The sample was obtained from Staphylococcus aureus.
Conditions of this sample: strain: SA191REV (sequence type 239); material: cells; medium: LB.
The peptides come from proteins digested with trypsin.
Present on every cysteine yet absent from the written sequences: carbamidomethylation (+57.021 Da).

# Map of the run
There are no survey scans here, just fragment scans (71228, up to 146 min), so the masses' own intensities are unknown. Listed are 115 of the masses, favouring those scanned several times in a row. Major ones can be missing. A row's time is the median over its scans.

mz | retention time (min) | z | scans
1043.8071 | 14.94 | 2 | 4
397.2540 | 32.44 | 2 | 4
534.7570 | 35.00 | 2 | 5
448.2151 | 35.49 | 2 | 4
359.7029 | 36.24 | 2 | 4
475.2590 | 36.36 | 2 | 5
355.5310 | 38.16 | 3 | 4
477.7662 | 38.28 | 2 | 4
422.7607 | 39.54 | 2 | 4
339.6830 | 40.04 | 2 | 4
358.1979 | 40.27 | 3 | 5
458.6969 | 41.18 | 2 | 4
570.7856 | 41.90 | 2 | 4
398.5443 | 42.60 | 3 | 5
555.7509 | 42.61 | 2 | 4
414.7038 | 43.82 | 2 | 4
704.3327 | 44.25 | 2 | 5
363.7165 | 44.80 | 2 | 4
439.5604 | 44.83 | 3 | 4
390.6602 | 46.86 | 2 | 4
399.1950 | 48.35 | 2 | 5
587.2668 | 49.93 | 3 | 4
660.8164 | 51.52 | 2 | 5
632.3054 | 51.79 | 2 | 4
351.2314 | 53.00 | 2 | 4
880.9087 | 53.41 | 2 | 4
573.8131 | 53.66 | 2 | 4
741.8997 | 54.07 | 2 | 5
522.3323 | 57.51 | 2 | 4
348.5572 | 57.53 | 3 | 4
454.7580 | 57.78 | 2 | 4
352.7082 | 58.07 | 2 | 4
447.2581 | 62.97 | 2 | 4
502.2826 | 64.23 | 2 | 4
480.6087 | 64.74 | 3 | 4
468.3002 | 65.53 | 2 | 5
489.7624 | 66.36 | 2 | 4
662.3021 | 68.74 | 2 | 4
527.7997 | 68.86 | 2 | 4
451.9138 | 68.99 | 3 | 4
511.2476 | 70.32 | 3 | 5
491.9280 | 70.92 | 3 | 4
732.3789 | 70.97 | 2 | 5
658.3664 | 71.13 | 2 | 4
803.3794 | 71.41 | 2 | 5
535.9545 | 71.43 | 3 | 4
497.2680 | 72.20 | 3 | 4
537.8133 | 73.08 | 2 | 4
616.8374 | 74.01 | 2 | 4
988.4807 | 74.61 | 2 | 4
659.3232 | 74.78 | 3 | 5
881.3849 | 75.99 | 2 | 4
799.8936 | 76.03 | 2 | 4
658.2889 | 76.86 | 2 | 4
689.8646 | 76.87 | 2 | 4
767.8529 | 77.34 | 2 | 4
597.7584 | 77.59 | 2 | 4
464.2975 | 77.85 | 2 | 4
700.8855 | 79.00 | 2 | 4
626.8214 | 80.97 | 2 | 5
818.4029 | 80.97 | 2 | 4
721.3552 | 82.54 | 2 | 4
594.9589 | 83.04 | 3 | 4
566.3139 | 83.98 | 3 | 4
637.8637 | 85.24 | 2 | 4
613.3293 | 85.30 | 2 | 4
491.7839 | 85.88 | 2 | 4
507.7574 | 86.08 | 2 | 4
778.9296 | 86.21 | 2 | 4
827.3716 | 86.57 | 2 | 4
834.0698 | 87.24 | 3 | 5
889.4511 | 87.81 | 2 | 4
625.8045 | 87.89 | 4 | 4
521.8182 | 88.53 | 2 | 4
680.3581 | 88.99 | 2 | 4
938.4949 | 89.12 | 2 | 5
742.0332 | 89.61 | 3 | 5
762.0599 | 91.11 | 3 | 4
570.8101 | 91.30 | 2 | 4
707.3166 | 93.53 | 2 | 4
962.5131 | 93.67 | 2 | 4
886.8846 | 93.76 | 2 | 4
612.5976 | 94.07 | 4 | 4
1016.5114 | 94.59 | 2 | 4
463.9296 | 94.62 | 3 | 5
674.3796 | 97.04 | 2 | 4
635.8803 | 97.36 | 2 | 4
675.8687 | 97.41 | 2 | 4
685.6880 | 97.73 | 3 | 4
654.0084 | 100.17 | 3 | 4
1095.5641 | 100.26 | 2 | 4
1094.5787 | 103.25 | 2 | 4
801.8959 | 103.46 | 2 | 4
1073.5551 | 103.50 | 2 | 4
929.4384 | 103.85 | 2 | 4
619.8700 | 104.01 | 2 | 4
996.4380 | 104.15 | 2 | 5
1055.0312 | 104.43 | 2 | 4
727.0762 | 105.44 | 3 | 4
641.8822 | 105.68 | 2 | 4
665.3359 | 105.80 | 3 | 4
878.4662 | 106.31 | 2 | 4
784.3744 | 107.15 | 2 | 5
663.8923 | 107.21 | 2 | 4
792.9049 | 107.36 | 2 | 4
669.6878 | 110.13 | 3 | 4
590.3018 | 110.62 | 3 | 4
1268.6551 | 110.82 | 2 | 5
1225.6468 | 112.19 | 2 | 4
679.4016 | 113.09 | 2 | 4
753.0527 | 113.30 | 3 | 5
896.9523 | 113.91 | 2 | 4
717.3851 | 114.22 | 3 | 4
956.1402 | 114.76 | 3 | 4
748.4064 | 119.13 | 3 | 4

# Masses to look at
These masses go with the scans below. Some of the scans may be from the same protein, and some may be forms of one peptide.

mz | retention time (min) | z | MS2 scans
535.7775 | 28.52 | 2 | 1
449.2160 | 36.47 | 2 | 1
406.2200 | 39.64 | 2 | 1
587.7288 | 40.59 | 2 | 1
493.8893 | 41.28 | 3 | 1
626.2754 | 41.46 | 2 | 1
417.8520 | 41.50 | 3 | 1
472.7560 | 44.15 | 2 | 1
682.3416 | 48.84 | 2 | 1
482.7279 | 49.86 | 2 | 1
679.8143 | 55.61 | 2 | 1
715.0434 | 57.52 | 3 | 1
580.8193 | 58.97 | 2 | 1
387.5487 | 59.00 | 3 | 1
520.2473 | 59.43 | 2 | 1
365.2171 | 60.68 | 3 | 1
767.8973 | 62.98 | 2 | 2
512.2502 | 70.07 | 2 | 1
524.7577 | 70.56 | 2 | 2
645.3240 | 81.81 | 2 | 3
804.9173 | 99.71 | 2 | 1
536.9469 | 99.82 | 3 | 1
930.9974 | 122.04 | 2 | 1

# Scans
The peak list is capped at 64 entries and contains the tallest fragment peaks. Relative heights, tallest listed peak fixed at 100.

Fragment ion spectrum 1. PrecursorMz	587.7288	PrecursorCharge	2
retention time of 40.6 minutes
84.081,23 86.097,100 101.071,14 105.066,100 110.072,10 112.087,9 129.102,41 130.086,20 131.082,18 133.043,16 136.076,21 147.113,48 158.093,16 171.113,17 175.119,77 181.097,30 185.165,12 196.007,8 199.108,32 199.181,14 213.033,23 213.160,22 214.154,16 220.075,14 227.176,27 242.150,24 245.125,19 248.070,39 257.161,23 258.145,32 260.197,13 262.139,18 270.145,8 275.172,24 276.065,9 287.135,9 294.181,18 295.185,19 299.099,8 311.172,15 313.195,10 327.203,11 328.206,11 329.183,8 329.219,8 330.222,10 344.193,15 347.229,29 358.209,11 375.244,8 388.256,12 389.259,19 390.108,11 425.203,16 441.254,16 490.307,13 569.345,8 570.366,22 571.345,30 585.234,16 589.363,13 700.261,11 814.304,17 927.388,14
Matches:
* SCLNDCYDK | 0.99
Protein: 6-phosphogluconate dehydrogenase, decarboxylating (SAV2302, A0A0H3JWW3)
Fragment matches: 84.081 [immonium K-NH3], 86.097 [immonium L/I], 129.102 [y1-H2O], 130.086 [y1-NH3], 133.043 [immonium C(cam)], 136.076 [immonium Y], 147.113 [y1], 220.075 [a2], 248.070 [b2], 262.139 [y2], 390.108 [int(NDC)], 425.203 [y3], 585.234 [y4], 700.261 [y5], 814.304 [y6], 927.388 [y7]

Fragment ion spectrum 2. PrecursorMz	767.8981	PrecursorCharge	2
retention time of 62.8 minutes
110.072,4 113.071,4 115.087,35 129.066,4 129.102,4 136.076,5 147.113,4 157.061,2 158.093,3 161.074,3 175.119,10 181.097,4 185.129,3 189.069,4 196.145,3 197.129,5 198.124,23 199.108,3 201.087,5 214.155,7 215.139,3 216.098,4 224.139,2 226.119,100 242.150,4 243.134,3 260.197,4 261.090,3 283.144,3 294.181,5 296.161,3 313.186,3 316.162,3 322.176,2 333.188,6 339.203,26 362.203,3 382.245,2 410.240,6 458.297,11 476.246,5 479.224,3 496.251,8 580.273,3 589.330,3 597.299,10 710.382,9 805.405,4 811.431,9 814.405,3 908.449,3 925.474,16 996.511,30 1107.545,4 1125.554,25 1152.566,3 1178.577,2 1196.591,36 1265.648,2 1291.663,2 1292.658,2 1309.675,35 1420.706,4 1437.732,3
Matches:
* PQLAEANTLTYGTR | 0.99
Protein: 6-phosphogluconate dehydrogenase, decarboxylating (SAV2302, A0A0H3JWW3)
Fragment matches: 136.076 [immonium Y], 158.093 [y1-NH3], 175.119 [y1], 185.129 [int(LA)], 197.129 [int(TL-H2O)], 198.124 [a2], 201.087 [int(AE)], 214.155 [int(QL-CO)], 215.139 [int(TL)], 216.098 [int(NT)], 226.119 [b2], 242.150 [int(QL)], 313.186 [int(QLA)], 316.162 [y3-NH3], 322.176 [b3-NH3], 333.188 [y3], 339.203 [b3], 382.245 [a4], 410.240 [b4], 479.224 [y4-NH3], 496.251 [y4], 580.273 [y5-NH3], 597.299 [y5], 710.382 [y6], 811.431 [y7], 908.449 [y8-NH3], 925.474 [y8], 996.511 [y9], 1107.545 [y10-H2O], 1125.554 [y10], 1178.577 [y11-H2O], 1196.591 [y11], 1291.663 [y12-H2O], 1292.658 [y12-NH3], 1309.675 [y12], 1420.706 [y13-NH3], 1437.732 [y13]

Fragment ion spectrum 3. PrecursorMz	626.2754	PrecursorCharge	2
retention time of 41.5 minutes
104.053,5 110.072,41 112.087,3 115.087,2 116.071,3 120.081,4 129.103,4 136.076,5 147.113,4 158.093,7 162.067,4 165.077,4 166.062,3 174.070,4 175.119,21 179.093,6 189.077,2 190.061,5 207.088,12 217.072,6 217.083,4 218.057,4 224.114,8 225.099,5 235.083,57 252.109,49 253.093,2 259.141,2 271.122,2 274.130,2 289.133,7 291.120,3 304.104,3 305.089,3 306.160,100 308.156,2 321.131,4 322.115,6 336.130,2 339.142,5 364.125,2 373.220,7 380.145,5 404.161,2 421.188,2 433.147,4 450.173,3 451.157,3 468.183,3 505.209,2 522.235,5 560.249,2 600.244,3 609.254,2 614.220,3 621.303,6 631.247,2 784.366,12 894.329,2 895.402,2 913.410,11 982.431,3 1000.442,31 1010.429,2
Matches:
* NHSEYVTDMR | 0.99
Protein: NERD domain-containing protein (D7S40_11660, A0A641A525)
Fragment matches: 104.053 [immonium M], 110.072 [immonium H], 112.087 [immonium R-NH3], 136.076 [immonium Y], 158.093 [y1-NH3], 175.119 [y1], 207.088 [int(HS-H2O)], 217.083 [int(SE)], 224.114 [a2], 225.099 [int(HS)], 235.083 [b2-NH3], 252.109 [b2], 289.133 [y2-NH3], 306.160 [y2], 321.131 [b3-H2O], 322.115 [b3-NH3], 339.142 [b3], 380.145 [int(SEY)], 404.161 [y3-NH3], 421.188 [y3], 450.173 [b4-H2O], 451.157 [b4-NH3], 468.183 [b4], 505.209 [y4-NH3], 522.235 [y4], 560.249 [y9-H2O++], 614.220 [b5-NH3], 621.303 [y5], 631.247 [b5], 784.366 [y6], 895.402 [y7-H2O], 913.410 [y7], 982.431 [y8-H2O], 1000.442 [y8]

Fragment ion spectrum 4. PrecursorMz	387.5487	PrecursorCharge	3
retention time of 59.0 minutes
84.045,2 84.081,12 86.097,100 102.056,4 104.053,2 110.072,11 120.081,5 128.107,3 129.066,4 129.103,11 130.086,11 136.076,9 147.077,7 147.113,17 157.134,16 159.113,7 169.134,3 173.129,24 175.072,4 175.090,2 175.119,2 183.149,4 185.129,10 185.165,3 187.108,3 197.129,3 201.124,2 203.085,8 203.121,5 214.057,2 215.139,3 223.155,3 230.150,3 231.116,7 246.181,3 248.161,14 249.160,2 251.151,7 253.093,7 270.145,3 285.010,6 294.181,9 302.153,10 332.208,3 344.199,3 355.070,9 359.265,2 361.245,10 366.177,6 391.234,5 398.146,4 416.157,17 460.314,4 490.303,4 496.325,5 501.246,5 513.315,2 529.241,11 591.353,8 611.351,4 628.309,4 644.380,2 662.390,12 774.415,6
Matches:
* VSSIYDHLVK | 0.99
Protein: 6-phosphogluconate dehydrogenase, decarboxylating (SAV2302, A0A0H3JWW3)
Fragment matches: 84.081 [immonium K-NH3], 86.097 [immonium L/I], 110.072 [immonium H], 129.103 [y1-H2O], 130.086 [y1-NH3], 136.076 [immonium Y], 147.113 [y1], 159.113 [a2], 187.108 [b2], 246.181 [y2], 359.265 [y3], 366.177 [int(DHL)], 416.157 [int(YDH)], 496.325 [y4], 529.241 [int(IYDH)], 611.351 [y5], 774.415 [y6]

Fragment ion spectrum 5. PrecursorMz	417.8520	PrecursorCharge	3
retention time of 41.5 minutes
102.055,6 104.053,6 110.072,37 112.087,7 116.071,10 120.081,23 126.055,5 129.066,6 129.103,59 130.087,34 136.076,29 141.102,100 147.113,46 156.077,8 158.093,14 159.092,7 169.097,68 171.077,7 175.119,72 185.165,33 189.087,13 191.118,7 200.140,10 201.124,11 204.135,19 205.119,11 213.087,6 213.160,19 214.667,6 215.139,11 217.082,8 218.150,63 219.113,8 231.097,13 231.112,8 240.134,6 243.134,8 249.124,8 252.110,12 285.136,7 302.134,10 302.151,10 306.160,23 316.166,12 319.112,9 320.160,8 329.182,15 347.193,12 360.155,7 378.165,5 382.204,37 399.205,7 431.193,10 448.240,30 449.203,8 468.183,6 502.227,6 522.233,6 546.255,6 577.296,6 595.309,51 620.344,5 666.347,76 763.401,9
Same neutral mass as scan 3, in a different charge state and at about the same time. Shared peaks include scan 3's b2, b4, y1, y2 and y4.
Matches:
* NHSEYVTDMR | 0.98
Protein: NERD domain-containing protein (D7S40_11660, A0A641A525)
Fragment matches: 102.055 [immonium E], 104.053 [immonium M], 110.072 [immonium H], 112.087 [immonium R-NH3], 136.076 [immonium Y], 158.093 [y1-NH3], 175.119 [y1], 252.110 [b2], 302.151 [y5-H2O++], 306.160 [y2], 468.183 [b4], 522.233 [y4]
Apparently also in the isolation window: APAFTEAK (2+), giving 147.113 [y1], 169.097 [b2], 218.150 [y2], 240.134 [b3], 347.193 [y3], 448.240 [y4], 595.309 [y5], 666.347 [y6], 763.401 [y7]

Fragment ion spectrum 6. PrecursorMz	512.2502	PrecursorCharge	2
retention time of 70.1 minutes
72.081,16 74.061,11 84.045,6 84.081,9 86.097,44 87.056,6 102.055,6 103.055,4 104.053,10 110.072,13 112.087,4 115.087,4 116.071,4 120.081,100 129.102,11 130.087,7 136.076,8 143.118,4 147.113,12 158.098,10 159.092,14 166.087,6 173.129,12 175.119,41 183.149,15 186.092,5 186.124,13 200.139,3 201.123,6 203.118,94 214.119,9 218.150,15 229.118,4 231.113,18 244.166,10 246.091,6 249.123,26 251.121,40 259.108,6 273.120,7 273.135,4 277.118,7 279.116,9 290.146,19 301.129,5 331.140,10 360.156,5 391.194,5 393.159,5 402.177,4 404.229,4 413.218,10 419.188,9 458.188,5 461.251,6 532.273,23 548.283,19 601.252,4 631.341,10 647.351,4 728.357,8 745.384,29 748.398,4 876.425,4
Matches:
* FMNVLEDR | 0.99
Protein: 6-phosphogluconate dehydrogenase, decarboxylating (SAV2302, A0A0H3JWW3)
Fragment matches: 72.081 [immonium V], 84.045 [immonium E-H2O], 86.097 [immonium L/I], 87.056 [immonium N], 102.055 [immonium E], 104.053 [immonium M], 112.087 [immonium R-NH3], 120.081 [immonium F], 175.119 [y1], 186.124 [int(NV-CO)], 214.119 [int(NV)], 246.091 [int(MN)], 251.121 [a2], 273.120 [y2-NH3], 279.116 [b2], 290.146 [y2], 393.159 [b3], 419.188 [y3], 532.273 [y4], 631.341 [y5], 728.357 [y6-NH3], 745.384 [y6], 876.425 [y7]

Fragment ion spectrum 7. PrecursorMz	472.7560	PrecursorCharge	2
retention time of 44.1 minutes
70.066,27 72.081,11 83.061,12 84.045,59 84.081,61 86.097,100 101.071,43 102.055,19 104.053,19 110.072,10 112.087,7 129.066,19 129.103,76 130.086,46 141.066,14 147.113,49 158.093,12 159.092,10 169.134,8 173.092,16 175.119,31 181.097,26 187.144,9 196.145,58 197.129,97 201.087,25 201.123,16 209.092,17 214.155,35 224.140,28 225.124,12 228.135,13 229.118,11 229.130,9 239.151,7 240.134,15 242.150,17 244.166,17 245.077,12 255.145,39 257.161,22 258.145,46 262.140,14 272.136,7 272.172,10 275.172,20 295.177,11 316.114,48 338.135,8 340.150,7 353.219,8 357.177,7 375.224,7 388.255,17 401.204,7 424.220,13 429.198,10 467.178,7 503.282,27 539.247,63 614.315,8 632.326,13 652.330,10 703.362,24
Matches:
* QLAEDLQK | 0.95
Protein: NERD domain-containing protein (D7S40_11660, A0A641A525)
Fragment matches: 84.045 [immonium E-H2O], 84.081 [immonium K-NH3], 86.097 [immonium L/I], 101.071 [a1], 102.055 [immonium E], 129.103 [y1-H2O], 130.086 [y1-NH3], 147.113 [y1], 214.155 [a2], 224.140 [b2-H2O], 225.124 [b2-NH3], 242.150 [b2], 257.161 [y2-H2O], 258.145 [y2-NH3], 275.172 [y2], 295.177 [b3-H2O], 316.114 [int(AED)], 357.177 [int(DLQ)], 388.255 [y3], 424.220 [b4-H2O], 429.198 [int(LAED)], 503.282 [y4], 539.247 [b5-H2O], 614.315 [y5-H2O], 632.326 [y5], 652.330 [b6-H2O], 703.362 [y6]

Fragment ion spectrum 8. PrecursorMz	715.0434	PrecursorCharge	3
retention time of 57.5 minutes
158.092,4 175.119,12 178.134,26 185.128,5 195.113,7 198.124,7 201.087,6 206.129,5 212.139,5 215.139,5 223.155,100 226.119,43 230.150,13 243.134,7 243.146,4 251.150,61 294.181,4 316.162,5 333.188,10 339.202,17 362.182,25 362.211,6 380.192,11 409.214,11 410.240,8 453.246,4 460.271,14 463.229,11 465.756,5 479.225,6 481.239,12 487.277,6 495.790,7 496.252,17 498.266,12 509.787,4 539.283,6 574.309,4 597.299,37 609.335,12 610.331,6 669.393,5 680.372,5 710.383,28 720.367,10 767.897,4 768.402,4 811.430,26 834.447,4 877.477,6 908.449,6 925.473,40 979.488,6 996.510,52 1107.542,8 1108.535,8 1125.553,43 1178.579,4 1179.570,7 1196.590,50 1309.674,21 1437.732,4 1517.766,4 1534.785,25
Compared with scan 2, the neutral mass is about 608.33 Da heavier. Recurring here: that scan's y6, y7, y8, y9, y10, y11, y12 and y13. Shifted by that mass: that scan's b2 to 834.447 (b7 here).
Matches:
* HIETKPQLAEANTLTYGTR | 0.99
Protein: 6-phosphogluconate dehydrogenase, decarboxylating (SAV2302, A0A0H3JWW3)
Fragment matches: 158.092 [y1-NH3], 175.119 [y1], 185.128 [int(LA)], 198.124 [int(PQ-CO)], 201.087 [int(AE)], 212.139 [int(TK-H2O)], 215.139 [int(TL)], 223.155 [a2], 226.119 [int(PQ)], 230.150 [int(TK)], 243.134 [int(IE)], 251.150 [b2], 316.162 [y3-NH3], 333.188 [y3], 339.202 [int(PQL)], 362.182 [b3-H2O], 380.192 [b3], 409.214 [b7-NH3++], 410.240 [int(PQLA)], 453.246 [a4], 463.229 [b4-H2O], 465.756 [b8-NH3++], 479.225 [y4-NH3], 481.239 [b4], 496.252 [y4], 509.787 [b9++], 539.283 [int(PQLAE)], 574.309 [b10++], 597.299 [y5], 609.335 [b5], 710.383 [y6], 767.897 [y14++], 768.402 [y14++ isotope], 811.430 [y7], 834.447 [b7], 908.449 [y8-NH3], 925.473 [y8], 979.488 [y9-NH3], 996.510 [y9], 1107.542 [y10-H2O], 1108.535 [y10-NH3], 1125.553 [y10], 1178.579 [y11-H2O], 1179.570 [y11-NH3], 1196.590 [y11], 1309.674 [y12], 1437.732 [y13], 1517.766 [y14-NH3], 1534.785 [y14]

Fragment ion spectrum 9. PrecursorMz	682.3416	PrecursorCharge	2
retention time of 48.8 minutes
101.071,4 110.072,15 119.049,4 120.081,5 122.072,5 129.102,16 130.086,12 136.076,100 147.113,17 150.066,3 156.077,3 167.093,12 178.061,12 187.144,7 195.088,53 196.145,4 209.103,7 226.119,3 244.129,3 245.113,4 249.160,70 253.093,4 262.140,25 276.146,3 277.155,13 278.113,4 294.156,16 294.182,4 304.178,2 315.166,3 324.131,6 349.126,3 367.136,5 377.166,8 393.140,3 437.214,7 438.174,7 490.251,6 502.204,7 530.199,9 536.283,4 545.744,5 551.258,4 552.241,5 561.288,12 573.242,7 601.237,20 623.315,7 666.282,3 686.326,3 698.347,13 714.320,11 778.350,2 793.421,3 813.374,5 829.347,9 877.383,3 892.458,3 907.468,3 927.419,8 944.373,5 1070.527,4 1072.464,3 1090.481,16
Matches:
* GHVYNGISGGQFK | 0.99
Protein: NERD domain-containing protein (D7S40_11660, A0A641A525)
Fragment matches: 101.071 [immonium Q], 110.072 [immonium H], 120.081 [immonium F], 129.102 [y1-H2O], 130.086 [y1-NH3], 136.076 [immonium Y], 147.113 [y1], 167.093 [a2], 195.088 [b2], 276.146 [b3-H2O], 277.155 [y2-NH3], 278.113 [int(YN)], 294.156 [b3], 294.182 [y2], 315.166 [int(GISG)], 536.283 [y5], 623.315 [y6], 793.421 [y8], 907.468 [y9], 1070.527 [y10]

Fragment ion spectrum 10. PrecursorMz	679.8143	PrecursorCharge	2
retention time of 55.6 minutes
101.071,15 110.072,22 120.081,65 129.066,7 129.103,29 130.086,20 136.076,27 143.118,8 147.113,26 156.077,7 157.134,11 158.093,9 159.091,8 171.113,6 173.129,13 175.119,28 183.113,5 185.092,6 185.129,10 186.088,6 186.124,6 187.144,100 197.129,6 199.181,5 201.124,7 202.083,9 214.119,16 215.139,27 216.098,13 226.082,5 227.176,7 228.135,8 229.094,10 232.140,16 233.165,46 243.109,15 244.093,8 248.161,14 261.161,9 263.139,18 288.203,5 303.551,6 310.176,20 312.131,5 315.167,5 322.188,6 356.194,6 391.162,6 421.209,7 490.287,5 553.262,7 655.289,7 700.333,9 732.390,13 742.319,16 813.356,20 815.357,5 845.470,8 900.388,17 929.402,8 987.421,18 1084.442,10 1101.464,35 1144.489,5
Matches:
* TLTNNDFNEYK | 0.99
Protein: Acetyltransferase (ACR79_05175, W8U5G4)
Fragment matches: 120.081 [immonium F], 129.103 [y1-H2O], 130.086 [y1-NH3], 136.076 [immonium Y], 147.113 [y1], 187.144 [a2], 197.129 [b2-H2O], 215.139 [b2], 310.176 [y2], 391.162 [int(FNE)], 421.209 [y3-H2O], 553.262 [y4], 700.333 [y5], 815.357 [y6], 929.402 [y7], 1144.489 [y9]

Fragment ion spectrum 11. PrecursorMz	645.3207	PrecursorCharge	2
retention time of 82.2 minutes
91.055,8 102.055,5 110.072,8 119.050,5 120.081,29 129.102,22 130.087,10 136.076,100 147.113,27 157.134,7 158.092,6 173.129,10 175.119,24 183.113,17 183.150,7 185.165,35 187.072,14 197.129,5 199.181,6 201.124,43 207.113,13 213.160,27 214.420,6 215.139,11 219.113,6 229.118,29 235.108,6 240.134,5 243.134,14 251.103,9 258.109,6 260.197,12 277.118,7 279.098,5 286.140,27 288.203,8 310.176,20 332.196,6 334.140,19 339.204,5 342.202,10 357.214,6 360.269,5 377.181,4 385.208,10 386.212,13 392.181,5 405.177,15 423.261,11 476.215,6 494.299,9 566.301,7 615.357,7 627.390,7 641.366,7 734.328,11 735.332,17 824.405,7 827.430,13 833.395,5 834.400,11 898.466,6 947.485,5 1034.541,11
Matches:
* IDYAGEFALYK | 0.90
Protein: 6-phosphogluconate dehydrogenase, decarboxylating (SAV2302, A0A0H3JWW3)
Fragment matches: 102.055 [immonium E], 120.081 [immonium F], 129.102 [y1-H2O], 130.087 [y1-NH3], 136.076 [immonium Y], 147.113 [y1], 201.124 [a2], 229.118 [b2], 258.109 [int(AGE)], 310.176 [y2], 332.196 [int(FAL)], 334.140 [int(GEF)], 392.181 [b3], 405.177 [int(AGEF)], 423.261 [y3], 494.299 [y4], 641.366 [y5], 827.430 [y7], 898.466 [y8]

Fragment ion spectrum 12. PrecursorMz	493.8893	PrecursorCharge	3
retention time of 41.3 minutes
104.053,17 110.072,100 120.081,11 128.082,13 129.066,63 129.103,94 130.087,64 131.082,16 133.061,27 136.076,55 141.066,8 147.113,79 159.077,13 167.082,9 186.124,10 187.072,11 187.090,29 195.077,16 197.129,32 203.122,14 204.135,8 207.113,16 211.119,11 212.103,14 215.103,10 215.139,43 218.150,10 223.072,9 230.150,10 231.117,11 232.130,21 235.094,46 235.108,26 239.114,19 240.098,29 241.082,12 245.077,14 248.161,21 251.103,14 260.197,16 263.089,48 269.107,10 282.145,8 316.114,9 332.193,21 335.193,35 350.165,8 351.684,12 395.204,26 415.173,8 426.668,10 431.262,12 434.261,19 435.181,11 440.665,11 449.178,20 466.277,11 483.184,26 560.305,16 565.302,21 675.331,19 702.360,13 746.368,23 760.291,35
Matches:
* QQEDYNHMVSTK | 0.99
Protein: NERD domain-containing protein (D7S40_11660, A0A641A525)
Fragment matches: 104.053 [immonium M], 110.072 [immonium H], 129.103 [y1-H2O], 130.087 [y1-NH3], 136.076 [immonium Y], 147.113 [y1], 230.150 [y2-H2O], 239.114 [b2-H2O], 240.098 [b2-NH3], 248.161 [y2], 335.193 [y3], 351.684 [y6++], 415.173 [int(YNH)], 434.261 [y4], 449.178 [b7-H2O++], 483.184 [b4-H2O], 565.302 [y5], 702.360 [y6], 760.291 [b6-H2O]
Apparently also in the isolation window: EIADEVNAK (2+), giving 218.150 [y2], 332.193 [y3], 431.262 [y4], 560.305 [y5], 675.331 [y6], 746.368 [y7]

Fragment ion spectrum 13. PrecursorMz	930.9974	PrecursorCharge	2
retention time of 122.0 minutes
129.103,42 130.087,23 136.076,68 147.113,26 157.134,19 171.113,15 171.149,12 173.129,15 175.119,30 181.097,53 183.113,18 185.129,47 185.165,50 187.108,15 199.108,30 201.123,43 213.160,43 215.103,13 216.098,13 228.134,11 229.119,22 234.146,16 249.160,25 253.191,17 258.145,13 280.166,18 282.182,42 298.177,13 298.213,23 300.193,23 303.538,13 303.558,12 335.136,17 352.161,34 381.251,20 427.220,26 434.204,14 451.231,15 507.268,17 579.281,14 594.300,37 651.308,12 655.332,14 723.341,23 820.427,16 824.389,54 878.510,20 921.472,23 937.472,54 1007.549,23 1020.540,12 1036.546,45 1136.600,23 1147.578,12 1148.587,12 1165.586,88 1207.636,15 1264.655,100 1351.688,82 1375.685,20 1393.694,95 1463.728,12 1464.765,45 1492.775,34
Matches:
* IAIVGSGNGAVTAAVDMVSK at M+1 | 0.85
Protein: 6-phosphogluconate dehydrogenase, decarboxylating (SAV2302, A0A0H3JWW3)
Fragment matches: 129.103 [y1-H2O], 130.087 [y1-NH3], 147.113 [y1], 157.134 [a2], 185.129 [b2], 234.146 [y2], 298.213 [b3], 579.281 [y5], 820.427 [y8], 921.472 [y9], 1020.540 [y10], 1463.728 [y16]

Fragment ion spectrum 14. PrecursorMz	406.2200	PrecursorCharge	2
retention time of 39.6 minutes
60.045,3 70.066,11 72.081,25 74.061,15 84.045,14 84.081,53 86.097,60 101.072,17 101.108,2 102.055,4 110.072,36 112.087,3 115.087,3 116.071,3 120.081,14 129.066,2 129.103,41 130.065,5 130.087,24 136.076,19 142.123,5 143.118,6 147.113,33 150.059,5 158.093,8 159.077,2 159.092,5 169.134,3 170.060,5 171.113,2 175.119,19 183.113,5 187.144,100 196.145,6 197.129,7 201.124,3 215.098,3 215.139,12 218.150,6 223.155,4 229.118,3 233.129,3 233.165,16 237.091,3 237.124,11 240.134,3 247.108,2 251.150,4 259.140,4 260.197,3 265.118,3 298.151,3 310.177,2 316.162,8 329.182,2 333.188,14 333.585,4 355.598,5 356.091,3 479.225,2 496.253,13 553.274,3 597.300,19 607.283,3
Compared with scan 2, the neutral mass is about 723.36 Da lighter. The peaks in common include that scan's y1, y3, y4 and y5.
Matches:
* TLTYGTR | 0.95
Protein: 6-phosphogluconate dehydrogenase, decarboxylating (SAV2302, A0A0H3JWW3)
Fragment matches: 74.061 [a1], 86.097 [immonium L/I], 112.087 [immonium R-NH3], 136.076 [immonium Y], 158.093 [y1-NH3], 159.077 [int(GT)], 175.119 [y1], 187.144 [a2], 197.129 [b2-H2O], 215.139 [b2], 237.124 [int(TY-CO)], 247.108 [int(TY-H2O)], 259.140 [y2-NH3], 265.118 [int(TY)], 316.162 [y3-NH3], 333.188 [y3], 479.225 [y4-NH3], 496.253 [y4], 597.300 [y5]

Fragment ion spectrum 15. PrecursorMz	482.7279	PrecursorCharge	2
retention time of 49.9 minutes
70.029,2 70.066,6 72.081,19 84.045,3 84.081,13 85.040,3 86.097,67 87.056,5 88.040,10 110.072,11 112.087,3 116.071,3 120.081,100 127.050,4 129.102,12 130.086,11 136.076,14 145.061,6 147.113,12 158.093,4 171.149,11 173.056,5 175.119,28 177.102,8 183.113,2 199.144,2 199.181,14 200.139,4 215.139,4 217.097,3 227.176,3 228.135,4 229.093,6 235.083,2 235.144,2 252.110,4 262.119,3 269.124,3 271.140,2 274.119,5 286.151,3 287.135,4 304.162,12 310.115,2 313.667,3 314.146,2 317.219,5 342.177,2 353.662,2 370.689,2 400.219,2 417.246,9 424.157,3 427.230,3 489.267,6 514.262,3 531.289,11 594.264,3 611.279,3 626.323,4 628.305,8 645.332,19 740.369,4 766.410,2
Matches:
* DGFNNIER | 0.99
Protein: NERD domain-containing protein (D7S40_11660, A0A641A525)
Fragment matches: 84.045 [immonium E-H2O], 86.097 [immonium L/I], 87.056 [immonium N], 88.040 [a1], 112.087 [immonium R-NH3], 120.081 [immonium F], 145.061 [a2], 158.093 [y1-NH3], 173.056 [b2], 175.119 [y1], 200.139 [int(NI-CO)], 228.135 [int(NI)], 229.093 [int(NN)], 262.119 [int(FN)], 286.151 [y2-H2O], 287.135 [y2-NH3], 304.162 [y2], 342.177 [int(NNI)], 400.219 [y3-NH3], 417.246 [y3], 514.262 [y4-NH3], 531.289 [y4], 628.305 [y5-NH3], 645.332 [y5]

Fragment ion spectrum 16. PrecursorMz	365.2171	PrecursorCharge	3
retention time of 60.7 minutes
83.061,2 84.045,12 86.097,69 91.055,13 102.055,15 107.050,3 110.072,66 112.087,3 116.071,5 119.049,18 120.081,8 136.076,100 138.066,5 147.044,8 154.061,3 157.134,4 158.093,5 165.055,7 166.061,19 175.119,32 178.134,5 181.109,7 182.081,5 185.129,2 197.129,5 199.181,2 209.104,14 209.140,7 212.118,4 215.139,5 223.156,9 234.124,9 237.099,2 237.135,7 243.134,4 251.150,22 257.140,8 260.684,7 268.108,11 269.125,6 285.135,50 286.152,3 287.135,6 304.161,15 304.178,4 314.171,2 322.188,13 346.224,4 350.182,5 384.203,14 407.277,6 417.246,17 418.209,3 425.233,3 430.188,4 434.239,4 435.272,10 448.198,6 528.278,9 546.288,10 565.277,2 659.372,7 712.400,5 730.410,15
Matches:
* LLHAIELER | 0.99
Protein: 6-phosphogluconate dehydrogenase, decarboxylating (SAV2302, A0A0H3JWW3)
Fragment matches: 84.045 [immonium E-H2O], 86.097 [immonium L/I], 102.055 [immonium E], 110.072 [immonium H], 112.087 [immonium R-NH3], 158.093 [y1-NH3], 175.119 [y1], 199.181 [a2], 286.152 [y2-H2O], 287.135 [y2-NH3], 304.161 [y2], 314.171 [int(AIE)], 322.188 [int(LHA)], 346.224 [b3-H2O], 407.277 [a4], 417.246 [y3], 425.233 [y7-H2O++], 434.239 [y7++], 435.272 [b4], 528.278 [y4-H2O], 546.288 [y4], 659.372 [y5], 712.400 [y6-H2O], 730.410 [y6]

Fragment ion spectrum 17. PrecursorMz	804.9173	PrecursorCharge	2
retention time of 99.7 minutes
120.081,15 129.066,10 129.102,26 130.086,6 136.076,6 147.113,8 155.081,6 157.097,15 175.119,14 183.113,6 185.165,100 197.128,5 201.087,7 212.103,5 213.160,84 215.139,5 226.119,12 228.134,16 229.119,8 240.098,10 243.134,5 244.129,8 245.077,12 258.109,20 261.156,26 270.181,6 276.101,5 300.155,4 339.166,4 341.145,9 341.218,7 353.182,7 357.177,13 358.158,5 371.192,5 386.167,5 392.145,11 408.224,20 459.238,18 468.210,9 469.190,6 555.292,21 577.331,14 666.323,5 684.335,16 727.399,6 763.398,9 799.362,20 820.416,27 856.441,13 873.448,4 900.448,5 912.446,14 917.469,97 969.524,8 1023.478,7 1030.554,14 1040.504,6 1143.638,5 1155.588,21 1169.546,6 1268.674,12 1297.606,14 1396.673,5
Matches:
* VLVGAEQLDEFFNK | 0.99
Protein: NERD domain-containing protein (D7S40_11660, A0A641A525)
Fragment matches: 120.081 [immonium F], 129.066 [int(GA)], 129.102 [y1-H2O], 130.086 [y1-NH3], 147.113 [y1], 157.097 [int(VG)], 185.165 [a2], 201.087 [int(AE)], 213.160 [b2], 228.134 [int(VGA)], 229.119 [int(LD)], 240.098 [int(EQ-H2O)], 244.129 [y2-NH3], 245.077 [int(DE)], 258.109 [int(EQ)], 261.156 [y2], 270.181 [int(LVG)], 341.218 [int(LVGA)], 353.182 [int(EQL-H2O)], 357.177 [int(QLD)], 358.158 [int(LDE)], 371.192 [int(EQL)], 386.167 [int(GAEQ)], 392.145 [int(DEF)], 408.224 [y3], 555.292 [y4], 666.323 [y5-H2O], 684.335 [y5], 799.362 [y6], 912.446 [y7], 1023.478 [y8-NH3], 1040.504 [y8], 1169.546 [y9], 1297.606 [y11], 1396.673 [y12]

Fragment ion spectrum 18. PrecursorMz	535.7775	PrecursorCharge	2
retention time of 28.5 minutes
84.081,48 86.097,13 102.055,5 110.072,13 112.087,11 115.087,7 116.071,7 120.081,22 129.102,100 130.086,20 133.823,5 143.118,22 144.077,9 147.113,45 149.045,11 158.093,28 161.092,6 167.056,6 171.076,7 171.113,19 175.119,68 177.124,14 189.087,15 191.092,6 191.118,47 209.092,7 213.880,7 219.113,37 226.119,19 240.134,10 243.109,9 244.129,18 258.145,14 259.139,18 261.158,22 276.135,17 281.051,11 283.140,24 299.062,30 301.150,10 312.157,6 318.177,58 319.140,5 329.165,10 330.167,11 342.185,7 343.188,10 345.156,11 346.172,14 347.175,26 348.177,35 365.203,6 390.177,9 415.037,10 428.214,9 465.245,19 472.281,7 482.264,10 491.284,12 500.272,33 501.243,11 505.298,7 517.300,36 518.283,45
Matches:
* KSHEEALEK | 0.90
Protein: NERD domain-containing protein (D7S40_11660, A0A641A525)
Fragment matches: 84.081 [immonium K-NH3], 86.097 [immonium L/I], 102.055 [immonium E], 110.072 [immonium H], 129.102 [y1-H2O], 130.086 [y1-NH3], 147.113 [y1], 258.145 [y2-H2O], 428.214 [y7++]

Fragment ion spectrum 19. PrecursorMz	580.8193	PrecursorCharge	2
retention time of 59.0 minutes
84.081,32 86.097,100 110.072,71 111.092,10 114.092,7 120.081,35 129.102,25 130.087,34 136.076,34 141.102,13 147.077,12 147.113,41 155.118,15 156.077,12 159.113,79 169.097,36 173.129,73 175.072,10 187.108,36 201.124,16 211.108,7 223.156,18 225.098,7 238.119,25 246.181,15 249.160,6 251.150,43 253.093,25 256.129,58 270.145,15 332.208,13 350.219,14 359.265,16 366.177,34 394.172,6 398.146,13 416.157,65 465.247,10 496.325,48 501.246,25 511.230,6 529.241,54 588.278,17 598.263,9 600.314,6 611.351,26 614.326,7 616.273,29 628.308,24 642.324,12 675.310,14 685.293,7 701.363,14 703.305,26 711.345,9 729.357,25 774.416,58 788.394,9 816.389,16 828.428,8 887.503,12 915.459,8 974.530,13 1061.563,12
Same neutral mass as scan 4, at another charge and at about the same time. Shared peaks include that scan's b2, y1, y2, y3, y4, y5 and y6.
Matches:
* VSSIYDHLVK | 0.99
Protein: 6-phosphogluconate dehydrogenase, decarboxylating (SAV2302, A0A0H3JWW3)
Fragment matches: 84.081 [immonium K-NH3], 86.097 [immonium L/I], 110.072 [immonium H], 129.102 [y1-H2O], 130.087 [y1-NH3], 136.076 [immonium Y], 147.077 [int(SS-CO)], 147.113 [y1], 159.113 [a2], 169.097 [b2-H2O], 173.129 [int(SI-CO)], 175.072 [int(SS)], 187.108 [b2], 201.124 [int(SI)], 223.156 [int(HL-CO)], 225.098 [int(DH-CO)], 246.181 [y2], 251.150 [int(HL)], 253.093 [int(DH)], 256.129 [b3-H2O], 350.219 [int(HLV)], 359.265 [y3], 366.177 [int(DHL)], 416.157 [int(YDH)], 465.247 [int(DHLV)], 496.325 [y4], 529.241 [int(IYDH)], 611.351 [y5], 774.416 [y6], 887.503 [y7], 915.459 [b8], 974.530 [y8], 1061.563 [y9]

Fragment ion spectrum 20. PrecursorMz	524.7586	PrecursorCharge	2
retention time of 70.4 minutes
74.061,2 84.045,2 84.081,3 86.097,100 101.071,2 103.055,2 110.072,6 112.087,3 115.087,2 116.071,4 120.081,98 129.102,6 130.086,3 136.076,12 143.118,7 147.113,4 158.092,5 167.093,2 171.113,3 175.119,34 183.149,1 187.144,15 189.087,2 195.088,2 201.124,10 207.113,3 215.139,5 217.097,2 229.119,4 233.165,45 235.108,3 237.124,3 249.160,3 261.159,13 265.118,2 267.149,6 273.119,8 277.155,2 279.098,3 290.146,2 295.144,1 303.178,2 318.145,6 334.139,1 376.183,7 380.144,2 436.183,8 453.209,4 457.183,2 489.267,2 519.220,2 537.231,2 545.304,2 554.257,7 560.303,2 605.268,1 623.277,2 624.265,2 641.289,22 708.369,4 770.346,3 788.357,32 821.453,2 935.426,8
Matches:
* IFFSTYDR | 0.99
Protein: 6-phosphogluconate dehydrogenase, decarboxylating (SAV2302, A0A0H3JWW3)
Fragment matches: 74.061 [immonium T], 86.097 [immonium L/I], 112.087 [immonium R-NH3], 120.081 [immonium F], 136.076 [immonium Y], 158.092 [y1-NH3], 175.119 [y1], 189.087 [int(ST)], 207.113 [int(FS-CO)], 217.097 [int(FS-H2O)], 233.165 [a2], 235.108 [int(FS)], 237.124 [int(TY-CO)], 261.159 [b2], 265.118 [int(TY)], 267.149 [int(FF-CO)], 273.119 [y2-NH3], 279.098 [int(YD)], 290.146 [y2], 295.144 [int(FF)], 380.144 [int(TYD)], 436.183 [y3-NH3], 453.209 [y3], 537.231 [y4-NH3], 554.257 [y4], 623.277 [y5-H2O], 624.265 [y5-NH3], 641.289 [y5], 770.346 [y6-H2O], 788.357 [y6], 935.426 [y7]

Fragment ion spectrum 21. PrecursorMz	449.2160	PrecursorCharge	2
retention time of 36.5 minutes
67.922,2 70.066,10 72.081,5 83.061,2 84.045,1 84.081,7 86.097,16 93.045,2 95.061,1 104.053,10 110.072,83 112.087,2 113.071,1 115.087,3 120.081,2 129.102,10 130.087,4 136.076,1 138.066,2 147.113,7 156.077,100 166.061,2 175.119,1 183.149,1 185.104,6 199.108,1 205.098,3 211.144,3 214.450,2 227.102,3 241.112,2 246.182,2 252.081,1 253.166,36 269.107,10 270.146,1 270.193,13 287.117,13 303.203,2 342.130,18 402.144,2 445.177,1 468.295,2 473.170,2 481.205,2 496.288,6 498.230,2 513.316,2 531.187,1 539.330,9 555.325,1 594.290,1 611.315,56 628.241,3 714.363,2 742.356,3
Matches:
* IRPEDMH | 0.98
Protein: NERD domain-containing protein (D7S40_11660, A0A641A525)
Fragment matches: 70.066 [immonium P], 84.045 [immonium E-H2O], 86.097 [immonium L/I], 104.053 [immonium M], 110.072 [immonium H], 112.087 [immonium R-NH3], 138.066 [y1-H2O], 156.077 [y1], 199.108 [int(PE-CO)], 227.102 [int(PE)], 253.166 [b2-NH3], 269.107 [y2-H2O], 270.193 [b2], 287.117 [y2], 342.130 [int(PED)], 402.144 [y3], 468.295 [a4], 473.170 [int(PEDM)], 496.288 [b4], 498.230 [int(RPED)], 531.187 [y4], 594.290 [b5-NH3], 611.315 [b5], 628.241 [y5], 714.363 [a6], 742.356 [b6]

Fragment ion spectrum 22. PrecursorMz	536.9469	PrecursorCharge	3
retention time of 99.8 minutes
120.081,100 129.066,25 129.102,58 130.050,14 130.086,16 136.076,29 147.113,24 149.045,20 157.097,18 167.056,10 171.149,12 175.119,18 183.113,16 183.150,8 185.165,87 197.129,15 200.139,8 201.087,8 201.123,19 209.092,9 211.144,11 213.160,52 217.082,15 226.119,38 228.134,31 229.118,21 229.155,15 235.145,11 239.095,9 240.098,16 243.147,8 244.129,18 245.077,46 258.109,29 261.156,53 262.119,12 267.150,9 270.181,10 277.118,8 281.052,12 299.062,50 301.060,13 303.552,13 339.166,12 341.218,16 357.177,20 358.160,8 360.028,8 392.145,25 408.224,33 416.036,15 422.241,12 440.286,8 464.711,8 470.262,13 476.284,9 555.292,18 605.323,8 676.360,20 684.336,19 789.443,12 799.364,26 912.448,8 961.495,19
Same neutral mass as scan 17, in a different charge state and at about the same time. The peaks in common include that scan's b2, y1, y2, y3, y4, y5, y6 and y7.
Matches:
* VLVGAEQLDEFFNK | 0.99
Protein: NERD domain-containing protein (D7S40_11660, A0A641A525)
Fragment matches: 120.081 [immonium F], 129.102 [y1-H2O], 130.086 [y1-NH3], 147.113 [y1], 185.165 [a2], 213.160 [b2], 228.134 [int(VGA)], 240.098 [int(GAE-H2O)], 243.147 [y2-H2O], 244.129 [y2-NH3], 258.109 [int(GAE)], 261.156 [y2], 270.181 [int(LVG)], 341.218 [int(LVGA)], 357.177 [int(QLD)], 358.160 [int(LDE)], 392.145 [int(DEF)], 408.224 [y3], 440.286 [b5], 555.292 [y4], 684.336 [y5], 799.364 [y6], 912.448 [y7]

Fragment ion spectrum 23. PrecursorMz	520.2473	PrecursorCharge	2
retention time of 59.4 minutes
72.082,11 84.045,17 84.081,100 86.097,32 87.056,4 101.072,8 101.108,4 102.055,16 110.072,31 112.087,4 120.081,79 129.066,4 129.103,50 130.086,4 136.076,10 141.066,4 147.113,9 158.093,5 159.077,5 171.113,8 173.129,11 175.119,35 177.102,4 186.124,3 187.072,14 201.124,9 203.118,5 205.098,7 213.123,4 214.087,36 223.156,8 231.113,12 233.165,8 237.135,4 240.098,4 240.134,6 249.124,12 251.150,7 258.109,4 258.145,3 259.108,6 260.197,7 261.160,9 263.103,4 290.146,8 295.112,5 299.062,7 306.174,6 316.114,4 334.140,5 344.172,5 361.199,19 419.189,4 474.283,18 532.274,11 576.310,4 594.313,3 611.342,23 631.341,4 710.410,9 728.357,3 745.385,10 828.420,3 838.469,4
Relative to scan 6, this peptide measures about 15.99 Da heavier. Recurring here: scan 6's y1, y2, y3, y4, y5 and y6. Moved by the same mass: that scan's b2 to 295.112.
Matches:
* FM(ox)NVLEDR | 0.99
Protein: 6-phosphogluconate dehydrogenase, decarboxylating (SAV2302, A0A0H3JWW3)
Fragment matches: 72.082 [immonium V], 84.045 [immonium E-H2O], 86.097 [immonium L/I], 87.056 [immonium N], 102.055 [immonium E], 112.087 [immonium R-NH3], 120.081 [immonium F], 158.093 [y1-NH3], 175.119 [y1], 231.113 [b2-CH4SO], 290.146 [y2], 295.112 [b2], 419.189 [y3], 532.274 [y4], 631.341 [y5], 728.357 [y6-NH3], 745.385 [y6], 828.420 [y7-CH4SO]
Apparently also in the isolation window: KEFGEEQVHIWR (3+), giving 258.145 [b2], 361.199 [y2], 474.283 [y3], 611.342 [y4], 710.410 [y5], 838.469 [y6]

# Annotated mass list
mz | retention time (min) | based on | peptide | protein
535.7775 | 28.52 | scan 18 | KSHEEALEK | NERD domain-containing protein (A0A641A525)
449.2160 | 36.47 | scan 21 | IRPEDMH | NERD domain-containing protein (A0A641A525)
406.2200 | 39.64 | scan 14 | TLTYGTR | 6-phosphogluconate dehydrogenase, decarboxylating (A0A0H3JWW3)
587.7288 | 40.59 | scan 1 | SCLNDCYDK | 6-phosphogluconate dehydrogenase, decarboxylating (A0A0H3JWW3)
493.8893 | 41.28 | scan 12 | QQEDYNHMVSTK | NERD domain-containing protein (A0A641A525)
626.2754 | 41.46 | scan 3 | NHSEYVTDMR | NERD domain-containing protein (A0A641A525)
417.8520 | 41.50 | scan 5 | NHSEYVTDMR | NERD domain-containing protein (A0A641A525)
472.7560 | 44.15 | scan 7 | QLAEDLQK | NERD domain-containing protein (A0A641A525)
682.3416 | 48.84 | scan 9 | GHVYNGISGGQFK | NERD domain-containing protein (A0A641A525)
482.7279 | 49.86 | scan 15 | DGFNNIER | NERD domain-containing protein (A0A641A525)
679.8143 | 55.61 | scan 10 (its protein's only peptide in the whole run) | TLTNNDFNEYK | Acetyltransferase (W8U5G4) (rests on one peptide)
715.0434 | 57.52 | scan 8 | HIETKPQLAEANTLTYGTR | 6-phosphogluconate dehydrogenase, decarboxylating (A0A0H3JWW3)
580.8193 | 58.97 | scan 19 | VSSIYDHLVK | 6-phosphogluconate dehydrogenase, decarboxylating (A0A0H3JWW3)
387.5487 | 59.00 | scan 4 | VSSIYDHLVK | 6-phosphogluconate dehydrogenase, decarboxylating (A0A0H3JWW3)
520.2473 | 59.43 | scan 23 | FM(ox)NVLEDR | 6-phosphogluconate dehydrogenase, decarboxylating (A0A0H3JWW3)
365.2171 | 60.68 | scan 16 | LLHAIELER | 6-phosphogluconate dehydrogenase, decarboxylating (A0A0H3JWW3)
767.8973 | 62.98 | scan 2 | PQLAEANTLTYGTR | 6-phosphogluconate dehydrogenase, decarboxylating (A0A0H3JWW3)
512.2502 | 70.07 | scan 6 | FMNVLEDR | 6-phosphogluconate dehydrogenase, decarboxylating (A0A0H3JWW3)
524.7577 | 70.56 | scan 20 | IFFSTYDR | 6-phosphogluconate dehydrogenase, decarboxylating (A0A0H3JWW3)
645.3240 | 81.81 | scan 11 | IDYAGEFALYK | 6-phosphogluconate dehydrogenase, decarboxylating (A0A0H3JWW3)
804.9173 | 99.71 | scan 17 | VLVGAEQLDEFFNK | NERD domain-containing protein (A0A641A525)
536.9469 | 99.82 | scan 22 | VLVGAEQLDEFFNK | NERD domain-containing protein (A0A641A525)
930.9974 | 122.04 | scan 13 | IAIVGSGNGAVTAAVDMVSK at M+1 | 6-phosphogluconate dehydrogenase, decarboxylating (A0A0H3JWW3)

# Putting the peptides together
- Scans 1, 2, 4, 6, 8, 11, 13, 14, 16, 19, 20 and 23: 10 peptides of 6-phosphogluconate dehydrogenase, decarboxylating (SAV2302, A0A0H3JWW3). These scans cover residues 3-22, 116-142, 159-185, 213-223 and 233-241 of its 360 residues.
- Scans 3, 5, 7, 9, 12, 15, 17, 18, 21 and 22: 8 peptides of NERD domain-containing protein (D7S40_11660, A0A641A525). These scans cover residues 52-60, 72-83, 96-105, 119-125, 135-142, 163-175, 222-229 and 264-277 of its 302 residues.